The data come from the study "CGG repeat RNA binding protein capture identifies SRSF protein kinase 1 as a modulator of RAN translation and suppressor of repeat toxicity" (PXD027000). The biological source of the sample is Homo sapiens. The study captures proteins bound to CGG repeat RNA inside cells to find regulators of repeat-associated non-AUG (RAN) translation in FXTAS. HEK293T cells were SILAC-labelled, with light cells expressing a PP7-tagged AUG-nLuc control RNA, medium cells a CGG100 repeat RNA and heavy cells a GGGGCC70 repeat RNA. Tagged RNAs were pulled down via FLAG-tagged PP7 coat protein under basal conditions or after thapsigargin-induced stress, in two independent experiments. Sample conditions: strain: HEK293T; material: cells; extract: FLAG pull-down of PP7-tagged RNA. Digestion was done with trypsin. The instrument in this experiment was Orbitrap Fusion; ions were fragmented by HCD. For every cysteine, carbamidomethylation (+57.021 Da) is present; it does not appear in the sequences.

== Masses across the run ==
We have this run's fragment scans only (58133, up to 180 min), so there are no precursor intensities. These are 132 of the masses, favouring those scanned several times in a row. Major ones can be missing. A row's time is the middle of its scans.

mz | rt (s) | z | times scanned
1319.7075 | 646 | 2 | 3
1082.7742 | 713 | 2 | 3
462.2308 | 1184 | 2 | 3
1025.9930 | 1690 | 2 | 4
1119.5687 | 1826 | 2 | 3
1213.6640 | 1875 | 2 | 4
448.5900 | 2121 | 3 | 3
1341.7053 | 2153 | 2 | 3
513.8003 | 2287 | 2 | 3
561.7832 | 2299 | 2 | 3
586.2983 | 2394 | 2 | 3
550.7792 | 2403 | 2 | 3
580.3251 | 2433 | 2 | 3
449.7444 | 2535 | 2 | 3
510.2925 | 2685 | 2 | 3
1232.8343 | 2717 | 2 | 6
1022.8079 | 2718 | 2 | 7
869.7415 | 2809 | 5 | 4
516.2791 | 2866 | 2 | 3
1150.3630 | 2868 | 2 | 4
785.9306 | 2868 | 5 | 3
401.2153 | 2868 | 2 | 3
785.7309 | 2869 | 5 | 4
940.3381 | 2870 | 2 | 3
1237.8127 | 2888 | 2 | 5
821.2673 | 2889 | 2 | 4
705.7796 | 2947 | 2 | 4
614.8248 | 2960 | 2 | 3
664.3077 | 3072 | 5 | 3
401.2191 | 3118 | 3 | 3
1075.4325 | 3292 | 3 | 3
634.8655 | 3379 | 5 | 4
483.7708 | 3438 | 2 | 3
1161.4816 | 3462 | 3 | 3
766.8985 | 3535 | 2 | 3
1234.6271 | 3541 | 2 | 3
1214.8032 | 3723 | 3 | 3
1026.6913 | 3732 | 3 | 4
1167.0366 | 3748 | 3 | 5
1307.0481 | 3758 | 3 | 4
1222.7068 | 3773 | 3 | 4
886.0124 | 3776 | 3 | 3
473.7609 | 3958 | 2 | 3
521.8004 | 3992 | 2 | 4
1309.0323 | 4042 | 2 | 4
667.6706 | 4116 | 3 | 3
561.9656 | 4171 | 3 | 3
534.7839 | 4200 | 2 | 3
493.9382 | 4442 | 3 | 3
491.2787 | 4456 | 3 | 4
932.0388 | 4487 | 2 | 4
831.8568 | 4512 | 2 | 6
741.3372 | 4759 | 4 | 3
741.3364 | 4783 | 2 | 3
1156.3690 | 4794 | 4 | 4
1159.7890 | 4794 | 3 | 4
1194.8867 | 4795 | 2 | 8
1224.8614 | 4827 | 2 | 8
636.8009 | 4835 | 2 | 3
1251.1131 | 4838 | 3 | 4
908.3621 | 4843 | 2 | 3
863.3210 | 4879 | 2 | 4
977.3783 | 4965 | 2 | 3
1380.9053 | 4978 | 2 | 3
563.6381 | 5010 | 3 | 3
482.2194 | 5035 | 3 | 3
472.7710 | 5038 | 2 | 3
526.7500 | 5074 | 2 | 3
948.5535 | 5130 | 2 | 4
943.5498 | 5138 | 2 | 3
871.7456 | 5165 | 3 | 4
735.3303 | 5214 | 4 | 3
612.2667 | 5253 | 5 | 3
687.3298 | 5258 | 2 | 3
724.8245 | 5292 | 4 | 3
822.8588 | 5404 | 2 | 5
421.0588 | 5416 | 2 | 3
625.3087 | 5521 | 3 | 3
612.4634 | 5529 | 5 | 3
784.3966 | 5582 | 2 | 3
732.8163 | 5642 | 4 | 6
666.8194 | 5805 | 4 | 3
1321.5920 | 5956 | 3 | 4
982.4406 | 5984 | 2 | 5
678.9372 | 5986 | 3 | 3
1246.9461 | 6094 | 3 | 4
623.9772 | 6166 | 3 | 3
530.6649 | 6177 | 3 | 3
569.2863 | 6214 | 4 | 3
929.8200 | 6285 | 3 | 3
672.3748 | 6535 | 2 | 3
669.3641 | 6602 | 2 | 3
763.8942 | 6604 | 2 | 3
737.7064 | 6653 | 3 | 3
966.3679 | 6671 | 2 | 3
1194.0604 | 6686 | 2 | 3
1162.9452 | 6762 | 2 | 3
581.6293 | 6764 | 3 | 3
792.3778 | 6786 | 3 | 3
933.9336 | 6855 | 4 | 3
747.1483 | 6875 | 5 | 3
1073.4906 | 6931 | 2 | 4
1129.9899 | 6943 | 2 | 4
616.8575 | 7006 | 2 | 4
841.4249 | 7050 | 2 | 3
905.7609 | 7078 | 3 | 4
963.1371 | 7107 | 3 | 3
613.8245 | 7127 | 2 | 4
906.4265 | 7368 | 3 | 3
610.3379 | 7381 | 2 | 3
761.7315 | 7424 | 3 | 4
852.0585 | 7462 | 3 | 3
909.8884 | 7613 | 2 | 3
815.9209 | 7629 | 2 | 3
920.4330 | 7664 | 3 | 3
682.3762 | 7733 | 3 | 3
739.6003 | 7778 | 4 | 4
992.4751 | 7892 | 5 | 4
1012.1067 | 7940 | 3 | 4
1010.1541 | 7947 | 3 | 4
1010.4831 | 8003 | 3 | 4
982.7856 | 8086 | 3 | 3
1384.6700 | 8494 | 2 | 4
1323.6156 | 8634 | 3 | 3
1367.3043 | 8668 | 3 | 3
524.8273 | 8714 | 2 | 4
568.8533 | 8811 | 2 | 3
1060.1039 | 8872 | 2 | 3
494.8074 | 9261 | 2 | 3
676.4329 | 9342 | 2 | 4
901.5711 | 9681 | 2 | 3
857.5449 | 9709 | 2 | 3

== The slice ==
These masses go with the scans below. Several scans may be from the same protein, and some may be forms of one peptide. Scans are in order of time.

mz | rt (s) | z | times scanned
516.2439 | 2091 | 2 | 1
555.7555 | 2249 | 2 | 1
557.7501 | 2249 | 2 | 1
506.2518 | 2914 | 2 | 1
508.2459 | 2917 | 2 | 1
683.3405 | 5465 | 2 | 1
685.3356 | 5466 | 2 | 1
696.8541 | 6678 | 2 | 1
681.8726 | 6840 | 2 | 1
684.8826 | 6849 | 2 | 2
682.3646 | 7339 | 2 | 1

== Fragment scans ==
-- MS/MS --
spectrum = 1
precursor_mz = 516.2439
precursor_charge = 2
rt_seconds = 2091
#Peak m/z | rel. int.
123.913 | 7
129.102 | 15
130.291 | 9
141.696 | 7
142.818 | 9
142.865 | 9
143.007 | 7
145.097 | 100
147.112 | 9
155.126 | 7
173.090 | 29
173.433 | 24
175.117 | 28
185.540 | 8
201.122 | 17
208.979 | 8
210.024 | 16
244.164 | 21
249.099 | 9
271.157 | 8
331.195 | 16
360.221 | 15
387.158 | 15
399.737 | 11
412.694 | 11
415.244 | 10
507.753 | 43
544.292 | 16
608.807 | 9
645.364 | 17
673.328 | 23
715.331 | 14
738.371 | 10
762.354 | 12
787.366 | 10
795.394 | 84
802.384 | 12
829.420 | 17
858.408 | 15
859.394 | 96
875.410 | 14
Peak identities:
| m/z | ion |
|---|---|
| 155.126 | y1 |
| 415.244 | y3 |
| 544.292 | y4 |
| 673.328 | y5 |
| 802.384 | y6 |
| 859.394 | y7 |
| 173.090 | b2 |
| 738.371 | y6-64 |
| 795.394 | y7-64 |
| 145.097 | a2 |
Peptide call: TAGEEEM(ox)IK(+8)
Probability correct: 99%
Protein: Protein FRG1 (FRG1, Q14331)

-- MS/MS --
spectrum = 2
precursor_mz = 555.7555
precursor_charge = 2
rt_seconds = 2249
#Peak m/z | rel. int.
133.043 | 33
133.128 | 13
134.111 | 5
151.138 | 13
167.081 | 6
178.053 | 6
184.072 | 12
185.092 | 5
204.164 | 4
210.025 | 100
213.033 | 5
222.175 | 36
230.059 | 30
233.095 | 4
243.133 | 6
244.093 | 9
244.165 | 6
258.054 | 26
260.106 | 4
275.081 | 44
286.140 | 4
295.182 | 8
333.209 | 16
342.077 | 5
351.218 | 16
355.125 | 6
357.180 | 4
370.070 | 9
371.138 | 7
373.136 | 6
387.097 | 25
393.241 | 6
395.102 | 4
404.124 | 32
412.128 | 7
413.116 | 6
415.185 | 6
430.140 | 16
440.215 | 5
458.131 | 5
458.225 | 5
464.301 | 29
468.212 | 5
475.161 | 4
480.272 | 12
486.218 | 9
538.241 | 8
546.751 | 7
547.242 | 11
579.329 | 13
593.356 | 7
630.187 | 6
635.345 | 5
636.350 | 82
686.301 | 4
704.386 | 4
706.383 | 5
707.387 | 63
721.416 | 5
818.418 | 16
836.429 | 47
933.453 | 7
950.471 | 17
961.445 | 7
Peak identities:
| m/z | ion |
|---|---|
| 151.138 | y1 |
| 222.175 | y2 |
| 351.218 | y3 |
| 464.301 | y4 |
| 579.329 | y5 |
| 636.350 | y6 |
| 707.387 | y7 |
| 836.429 | y8 |
| 950.471 | y9 |
| 275.081 | b2 |
| 404.124 | b3 |
| 475.161 | b4 |
| 133.128 | y1-18 |
| 134.111 | y1-17 |
| 204.164 | y2-18 |
| 333.209 | y3-18 |
| 818.418 | y8-18 |
| 933.453 | y9-17 |
| 258.054 | b2-17 |
| 387.097 | b3-17 |
| 458.131 | b4-17 |
| 630.187 | b6-17 |
| 133.043 | a1 |
| 546.751 | parent-18^2 |
| 547.242 | parent-17^2 |
| 243.133 | IE internal |
| 244.093 | NE internal |
| 286.140 | GDI internal |
| 357.180 | AGDI internal |
| 373.136 | EAGD internal |
| 415.185 | GDIE internal |
Peptide call: CNEAGDIEAK(+4)
Probability correct: 99%
Protein: Protein FRG1 (FRG1, Q14331)

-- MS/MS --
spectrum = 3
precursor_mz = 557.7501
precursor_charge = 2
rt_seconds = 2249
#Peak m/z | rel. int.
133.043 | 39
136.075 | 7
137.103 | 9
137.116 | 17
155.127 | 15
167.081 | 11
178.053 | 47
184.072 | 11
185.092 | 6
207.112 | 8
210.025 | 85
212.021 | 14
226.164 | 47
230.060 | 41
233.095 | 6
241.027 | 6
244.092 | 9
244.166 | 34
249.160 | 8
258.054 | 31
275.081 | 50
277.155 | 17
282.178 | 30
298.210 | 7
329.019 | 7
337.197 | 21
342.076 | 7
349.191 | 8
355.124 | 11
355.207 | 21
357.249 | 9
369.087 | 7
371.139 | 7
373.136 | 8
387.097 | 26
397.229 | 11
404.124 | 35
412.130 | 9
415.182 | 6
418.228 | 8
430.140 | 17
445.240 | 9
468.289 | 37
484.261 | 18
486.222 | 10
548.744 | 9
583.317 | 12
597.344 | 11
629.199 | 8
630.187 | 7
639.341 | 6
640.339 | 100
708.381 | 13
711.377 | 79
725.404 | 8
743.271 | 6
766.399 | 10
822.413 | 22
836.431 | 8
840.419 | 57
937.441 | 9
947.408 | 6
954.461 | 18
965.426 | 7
Compared with scan 2, this peptide measures about 3.99 Da heavier. Recurring here: that scan's b2 and b3. Shifted by that mass: scan 2's y1 to 155.127, y2 to 226.164, y3 to 355.207, y4 to 468.289, y5 to 583.317.
Peak identities:
| m/z | ion |
|---|---|
| 155.127 | y1 |
| 226.164 | y2 |
| 355.207 | y3 |
| 468.289 | y4 |
| 583.317 | y5 |
| 640.339 | y6 |
| 711.377 | y7 |
| 840.419 | y8 |
| 954.461 | y9 |
| 275.081 | b2 |
| 404.124 | b3 |
| 137.116 | y1-18 |
| 337.197 | y3-18 |
| 822.413 | y8-18 |
| 937.441 | y9-17 |
| 258.054 | b2-17 |
| 387.097 | b3-17 |
| 629.199 | b6-18 |
| 630.187 | b6-17 |
| 743.271 | b7-17 |
| 133.043 | a1 |
| 548.744 | parent-18^2 |
| 244.092 | NE internal |
| 373.136 | EAGD internal |
| 415.182 | GDIE internal |
Peptide call: CNEAGDIEAK(+8)
Probability correct: 99%
Protein: Protein FRG1 (FRG1, Q14331)

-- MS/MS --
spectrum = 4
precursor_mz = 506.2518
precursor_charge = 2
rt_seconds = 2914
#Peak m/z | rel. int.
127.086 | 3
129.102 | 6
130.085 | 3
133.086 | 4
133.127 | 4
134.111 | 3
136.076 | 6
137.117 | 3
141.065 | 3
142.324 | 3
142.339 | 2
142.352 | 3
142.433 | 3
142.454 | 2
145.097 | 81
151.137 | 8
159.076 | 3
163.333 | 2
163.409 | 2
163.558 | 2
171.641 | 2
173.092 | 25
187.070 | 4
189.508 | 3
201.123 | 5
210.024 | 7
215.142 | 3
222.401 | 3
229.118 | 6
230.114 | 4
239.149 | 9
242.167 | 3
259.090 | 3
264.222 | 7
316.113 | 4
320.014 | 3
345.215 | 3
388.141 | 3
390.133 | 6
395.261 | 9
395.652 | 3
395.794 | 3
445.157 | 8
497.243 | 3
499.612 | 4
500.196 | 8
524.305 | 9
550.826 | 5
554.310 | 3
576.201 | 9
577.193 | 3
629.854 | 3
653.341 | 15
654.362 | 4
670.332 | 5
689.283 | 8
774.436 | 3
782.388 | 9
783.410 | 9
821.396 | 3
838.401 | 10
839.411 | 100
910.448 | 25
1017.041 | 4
Relative to scan 1, this peptide measures about 19.98 Da lighter. The peaks in common include that scan's b2. Moved by the same mass: that scan's y3 to 395.261, y4 to 524.305, y5 to 653.341, y6 to 782.388, y7 to 839.411.
Peak identities:
| m/z | ion |
|---|---|
| 151.137 | y1 |
| 264.222 | y2 |
| 395.261 | y3 |
| 524.305 | y4 |
| 653.341 | y5 |
| 782.388 | y6 |
| 839.411 | y7 |
| 910.448 | y8 |
| 173.092 | b2 |
| 230.114 | b3 |
| 133.127 | y1-18 |
| 134.111 | y1-17 |
| 821.396 | y7-18 |
| 145.097 | a2 |
| 497.243 | parent-18^2 |
| 159.076 | GE-28 internal |
| 187.070 | GE internal |
| 259.090 | EE internal |
| 316.113 | GEE internal |
| 390.133 | EEM internal |
| 445.157 | GEEE internal |
Peptide call: TAGEEEMIK(+4)
Probability correct: 99%
Protein: Protein FRG1 (FRG1, Q14331)

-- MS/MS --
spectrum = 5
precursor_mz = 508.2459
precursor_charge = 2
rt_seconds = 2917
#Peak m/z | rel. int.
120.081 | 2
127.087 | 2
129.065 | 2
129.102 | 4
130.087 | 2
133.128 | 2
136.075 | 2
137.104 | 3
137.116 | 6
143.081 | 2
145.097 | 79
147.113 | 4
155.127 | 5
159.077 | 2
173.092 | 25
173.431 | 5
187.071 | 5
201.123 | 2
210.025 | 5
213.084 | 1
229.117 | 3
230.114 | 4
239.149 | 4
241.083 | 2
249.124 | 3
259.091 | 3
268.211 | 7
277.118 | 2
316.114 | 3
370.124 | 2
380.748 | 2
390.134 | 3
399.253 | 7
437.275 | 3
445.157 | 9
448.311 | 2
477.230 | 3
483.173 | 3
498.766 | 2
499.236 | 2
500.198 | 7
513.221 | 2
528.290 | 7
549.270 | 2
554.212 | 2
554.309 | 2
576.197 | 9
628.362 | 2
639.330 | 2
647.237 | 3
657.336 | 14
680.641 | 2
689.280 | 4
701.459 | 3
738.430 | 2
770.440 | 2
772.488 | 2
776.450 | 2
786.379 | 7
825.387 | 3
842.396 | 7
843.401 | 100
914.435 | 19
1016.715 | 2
Compared with scan 1, this peptide measures about 16.00 Da lighter. Shared peaks include that scan's b2 and y1. Moved by the same mass: that scan's y3 to 399.253, y4 to 528.290, y5 to 657.336, y6 to 786.379, y7 to 843.401.
Peak identities:
| m/z | ion |
|---|---|
| 155.127 | y1 |
| 268.211 | y2 |
| 399.253 | y3 |
| 528.290 | y4 |
| 657.336 | y5 |
| 786.379 | y6 |
| 843.401 | y7 |
| 914.435 | y8 |
| 173.092 | b2 |
| 230.114 | b3 |
| 137.116 | y1-18 |
| 639.330 | y5-18 |
| 825.387 | y7-18 |
| 145.097 | a2 |
| 499.236 | parent-18^2 |
| 129.065 | AG internal |
| 159.077 | GE-28 internal |
| 187.071 | GE internal |
| 241.083 | EE-18 internal |
| 259.091 | EE internal |
| 316.114 | GEE internal |
| 390.134 | EEM internal |
| 445.157 | GEEE internal |
Peptide call: TAGEEEMIK(+8)
Probability correct: 99%
Protein: Protein FRG1 (FRG1, Q14331)

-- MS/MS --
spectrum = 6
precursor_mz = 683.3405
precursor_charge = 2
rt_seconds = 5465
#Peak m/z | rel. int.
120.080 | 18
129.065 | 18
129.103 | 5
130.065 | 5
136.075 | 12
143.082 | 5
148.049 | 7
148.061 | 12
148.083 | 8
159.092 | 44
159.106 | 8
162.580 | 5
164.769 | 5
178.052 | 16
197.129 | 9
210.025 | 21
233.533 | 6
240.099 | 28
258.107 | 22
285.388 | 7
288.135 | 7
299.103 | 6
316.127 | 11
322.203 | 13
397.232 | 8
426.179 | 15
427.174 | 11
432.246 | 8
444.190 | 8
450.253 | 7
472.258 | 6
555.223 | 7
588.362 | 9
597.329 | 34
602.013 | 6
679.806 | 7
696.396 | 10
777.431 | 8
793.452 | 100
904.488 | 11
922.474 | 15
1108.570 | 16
Peak identities:
| m/z | ion |
|---|---|
| 322.203 | y3 |
| 450.253 | y4 |
| 597.329 | y5 |
| 696.396 | y6 |
| 793.452 | y7 |
| 397.232 | y7^2 |
| 1108.570 | y9 |
| 258.107 | b2 |
| 444.190 | b3 |
| 904.488 | y8-18 |
| 240.099 | b2-18 |
| 426.179 | b3-18 |
| 555.223 | b4-18 |
| 197.129 | PV internal |
| 288.135 | WE-28 internal |
| 316.127 | WE internal |
| 472.258 | PVFQ internal |
| 120.080 | imm. F |
| 159.092 | imm. W |
Peptide call: EQWEPVFQNGK(+4)
Probability correct: 99%
Protein: Protein FRG1 (FRG1, Q14331)

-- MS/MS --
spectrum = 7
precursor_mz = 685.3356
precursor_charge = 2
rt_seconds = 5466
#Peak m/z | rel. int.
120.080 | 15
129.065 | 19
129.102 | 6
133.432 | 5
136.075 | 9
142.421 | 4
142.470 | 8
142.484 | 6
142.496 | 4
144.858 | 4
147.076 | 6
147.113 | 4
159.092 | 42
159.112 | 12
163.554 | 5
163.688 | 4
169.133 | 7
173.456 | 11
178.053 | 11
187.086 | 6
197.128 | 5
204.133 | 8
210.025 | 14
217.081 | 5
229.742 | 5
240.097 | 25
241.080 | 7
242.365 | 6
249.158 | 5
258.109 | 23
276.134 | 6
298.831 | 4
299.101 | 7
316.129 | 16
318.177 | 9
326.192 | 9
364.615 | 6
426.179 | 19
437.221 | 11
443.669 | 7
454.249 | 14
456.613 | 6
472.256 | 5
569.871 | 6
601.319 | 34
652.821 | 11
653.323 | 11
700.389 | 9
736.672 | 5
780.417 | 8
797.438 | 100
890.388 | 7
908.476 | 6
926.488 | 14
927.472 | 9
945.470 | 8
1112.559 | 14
Relative to scan 6, the neutral mass is about 3.99 Da heavier. The peaks in common include scan 6's b2. Shifted by that mass: scan 6's y3 to 326.192, y4 to 454.249, y5 to 601.319, y6 to 700.389, y7 to 797.438.
Peak identities:
| m/z | ion |
|---|---|
| 326.192 | y3 |
| 454.249 | y4 |
| 601.319 | y5 |
| 700.389 | y6 |
| 797.438 | y7 |
| 926.488 | y8 |
| 1112.559 | y9 |
| 258.109 | b2 |
| 437.221 | y4-17 |
| 780.417 | y7-17 |
| 908.476 | y8-18 |
| 240.097 | b2-18 |
| 241.080 | b2-17 |
| 426.179 | b3-18 |
| 169.133 | PV-28 internal |
| 197.128 | PV internal |
| 276.134 | FQ internal |
| 316.129 | WE internal |
| 472.256 | PVFQ internal |
| 120.080 | imm. F |
| 159.092 | imm. W |
Peptide call: EQWEPVFQNGK(+8)
Probability correct: 99%
Protein: Protein FRG1 (FRG1, Q14331)

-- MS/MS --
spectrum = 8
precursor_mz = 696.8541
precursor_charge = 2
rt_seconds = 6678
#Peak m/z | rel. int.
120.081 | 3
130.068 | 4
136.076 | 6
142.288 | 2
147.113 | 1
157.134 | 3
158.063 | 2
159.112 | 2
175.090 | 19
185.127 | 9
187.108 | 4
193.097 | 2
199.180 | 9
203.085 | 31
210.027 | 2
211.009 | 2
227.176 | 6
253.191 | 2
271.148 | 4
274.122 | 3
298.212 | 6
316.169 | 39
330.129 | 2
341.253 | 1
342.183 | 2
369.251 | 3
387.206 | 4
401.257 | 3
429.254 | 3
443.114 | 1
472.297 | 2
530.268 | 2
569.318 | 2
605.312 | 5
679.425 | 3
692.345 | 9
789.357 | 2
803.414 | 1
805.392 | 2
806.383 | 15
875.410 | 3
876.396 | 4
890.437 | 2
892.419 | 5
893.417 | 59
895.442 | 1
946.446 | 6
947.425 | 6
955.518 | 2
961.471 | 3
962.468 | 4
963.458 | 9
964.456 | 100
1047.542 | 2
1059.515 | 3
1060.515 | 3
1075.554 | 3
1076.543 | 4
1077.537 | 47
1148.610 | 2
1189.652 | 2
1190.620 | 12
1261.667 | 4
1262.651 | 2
Peak identities:
| m/z | ion |
|---|---|
| 185.127 | y1 |
| 298.212 | y2 |
| 605.312 | y4 |
| 692.345 | y5 |
| 806.383 | y6 |
| 893.417 | y7 |
| 964.456 | y8 |
| 1077.537 | y9 |
| 1190.620 | y10 |
| 1261.667 | y11 |
| 203.085 | b2 |
| 316.169 | b3 |
| 429.254 | b4 |
| 789.357 | y6-17 |
| 875.410 | y7-18 |
| 876.396 | y7-17 |
| 946.446 | y8-18 |
| 947.425 | y8-17 |
| 1060.515 | y9-17 |
| 530.268 | y9-18^2 |
| 569.318 | b6-18 |
| 175.090 | a2 |
| 401.257 | a4 |
| 199.180 | LL-28 internal |
| 227.176 | LL internal |
| 369.251 | ALLA internal |
| 120.081 | imm. F |
Peptide call: MALLASNSCFIR(+10)
Probability correct: 99%
Protein: Protein FRG1 (FRG1, Q14331)

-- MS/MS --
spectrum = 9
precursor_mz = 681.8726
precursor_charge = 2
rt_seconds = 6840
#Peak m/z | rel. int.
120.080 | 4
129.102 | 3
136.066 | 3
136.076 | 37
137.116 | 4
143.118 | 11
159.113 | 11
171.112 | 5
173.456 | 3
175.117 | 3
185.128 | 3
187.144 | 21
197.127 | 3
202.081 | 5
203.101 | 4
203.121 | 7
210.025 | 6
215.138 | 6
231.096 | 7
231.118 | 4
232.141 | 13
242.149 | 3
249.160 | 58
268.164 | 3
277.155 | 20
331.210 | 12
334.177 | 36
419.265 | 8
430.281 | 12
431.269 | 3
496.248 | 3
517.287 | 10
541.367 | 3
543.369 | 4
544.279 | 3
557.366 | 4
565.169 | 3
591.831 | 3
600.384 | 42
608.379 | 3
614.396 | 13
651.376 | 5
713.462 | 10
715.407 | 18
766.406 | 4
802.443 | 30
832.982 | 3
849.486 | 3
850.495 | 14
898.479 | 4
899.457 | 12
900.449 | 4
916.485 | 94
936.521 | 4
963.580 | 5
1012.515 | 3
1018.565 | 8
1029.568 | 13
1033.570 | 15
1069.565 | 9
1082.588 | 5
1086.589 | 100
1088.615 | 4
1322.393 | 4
Peak identities:
| m/z | ion |
|---|---|
| 175.117 | y1 |
| 232.141 | y2 |
| 331.210 | y3 |
| 430.281 | y4 |
| 600.384 | y6 |
| 715.407 | y7 |
| 802.443 | y8 |
| 916.485 | y9 |
| 1029.568 | y10 |
| 1086.589 | y11 |
| 277.155 | b2 |
| 334.177 | b3 |
| 898.479 | y9-18 |
| 899.457 | y9-17 |
| 1069.565 | y11-17 |
| 591.831 | y12-17^2 |
| 544.279 | b5-17 |
| 249.160 | a2 |
| 143.118 | LG-28 internal |
| 171.112 | LG internal |
| 202.081 | NS internal |
| 136.076 | imm. Y |
Peptide call: YLGINSDGLVVGR
Probability correct: 99%
Protein: Protein FRG1 (FRG1, Q14331)

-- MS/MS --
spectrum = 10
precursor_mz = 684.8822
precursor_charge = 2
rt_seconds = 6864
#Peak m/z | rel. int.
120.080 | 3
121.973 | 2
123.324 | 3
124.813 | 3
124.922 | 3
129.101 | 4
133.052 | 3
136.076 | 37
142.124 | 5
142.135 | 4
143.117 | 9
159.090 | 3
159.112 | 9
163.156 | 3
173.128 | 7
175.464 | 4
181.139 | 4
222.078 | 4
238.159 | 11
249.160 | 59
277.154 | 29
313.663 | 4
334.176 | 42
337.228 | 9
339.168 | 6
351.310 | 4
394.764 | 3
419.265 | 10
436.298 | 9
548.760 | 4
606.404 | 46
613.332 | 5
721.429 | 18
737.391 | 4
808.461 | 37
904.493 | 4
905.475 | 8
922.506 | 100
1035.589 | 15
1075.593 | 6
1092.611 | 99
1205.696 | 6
Against scan 9, this peptide measures about 6.02 Da heavier. Recurring here: that scan's b2 and b3. Moved by the same mass: that scan's y1 to 181.139, y2 to 238.159, y3 to 337.228, y4 to 436.298, y6 to 606.404.
Peak identities:
| m/z | ion |
|---|---|
| 181.139 | y1 |
| 238.159 | y2 |
| 337.228 | y3 |
| 436.298 | y4 |
| 606.404 | y6 |
| 721.429 | y7 |
| 808.461 | y8 |
| 922.506 | y9 |
| 1035.589 | y10 |
| 1092.611 | y11 |
| 1205.696 | y12 |
| 277.154 | b2 |
| 334.176 | b3 |
| 904.493 | y9-18 |
| 905.475 | y9-17 |
| 1075.593 | y11-17 |
| 249.160 | a2 |
| 136.076 | imm. Y |
Peptide call: YLGINSDGLVVGR(+6)
Probability correct: 99%
Protein: Protein FRG1 (FRG1, Q14331)

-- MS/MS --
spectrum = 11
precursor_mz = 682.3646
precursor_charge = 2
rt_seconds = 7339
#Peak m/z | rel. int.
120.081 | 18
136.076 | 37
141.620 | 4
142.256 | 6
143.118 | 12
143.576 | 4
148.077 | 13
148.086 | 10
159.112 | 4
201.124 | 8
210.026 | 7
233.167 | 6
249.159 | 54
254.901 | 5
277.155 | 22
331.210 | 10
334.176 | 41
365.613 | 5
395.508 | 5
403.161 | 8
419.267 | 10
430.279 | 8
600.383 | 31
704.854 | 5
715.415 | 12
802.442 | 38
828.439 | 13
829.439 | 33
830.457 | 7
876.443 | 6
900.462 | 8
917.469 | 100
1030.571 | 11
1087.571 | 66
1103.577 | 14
Compared with scan 9, the neutral mass is about 0.98 Da heavier. Shared peaks include scan 9's b2, b3, y3, y4, y6, y7 and y8. Moved by the same mass: scan 9's y9 to 917.469, y11 to 1087.571.
Peak identities:
| m/z | ion |
|---|---|
| 331.210 | y3 |
| 430.279 | y4 |
| 600.383 | y6 |
| 715.415 | y7 |
| 802.442 | y8 |
| 917.469 | y9 |
| 1087.571 | y11 |
| 277.155 | b2 |
| 334.176 | b3 |
| 249.159 | a2 |
| 136.076 | imm. Y |
Peptide call: YLGIN(deam)SDGLVVGR
Probability correct: 99%
Protein: Protein FRG1 (FRG1, Q14331)

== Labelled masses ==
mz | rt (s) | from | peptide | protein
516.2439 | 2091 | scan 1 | TAGEEEM(ox)IK(+8) | FRG1
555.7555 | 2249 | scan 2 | CNEAGDIEAK(+4) | FRG1
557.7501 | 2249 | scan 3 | CNEAGDIEAK(+8) | FRG1
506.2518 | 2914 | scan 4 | TAGEEEMIK(+4) | FRG1
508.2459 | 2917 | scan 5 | TAGEEEMIK(+8) | FRG1
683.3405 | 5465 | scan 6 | EQWEPVFQNGK(+4) | FRG1
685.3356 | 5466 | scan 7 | EQWEPVFQNGK(+8) | FRG1
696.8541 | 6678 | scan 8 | MALLASNSCFIR(+10) | FRG1
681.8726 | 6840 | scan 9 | YLGINSDGLVVGR | FRG1
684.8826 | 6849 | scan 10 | YLGINSDGLVVGR(+6) | FRG1
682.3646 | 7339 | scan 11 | YLGIN(deam)SDGLVVGR | FRG1

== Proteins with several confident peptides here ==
- Scans 1, 2, 3, 4, 5, 6, 7, 8, 9, 10 and 11: 5 peptides of Protein FRG1 (FRG1, Q14331). These scans cover residues 116-128, 136-168 and 171-179 of its 258 residues.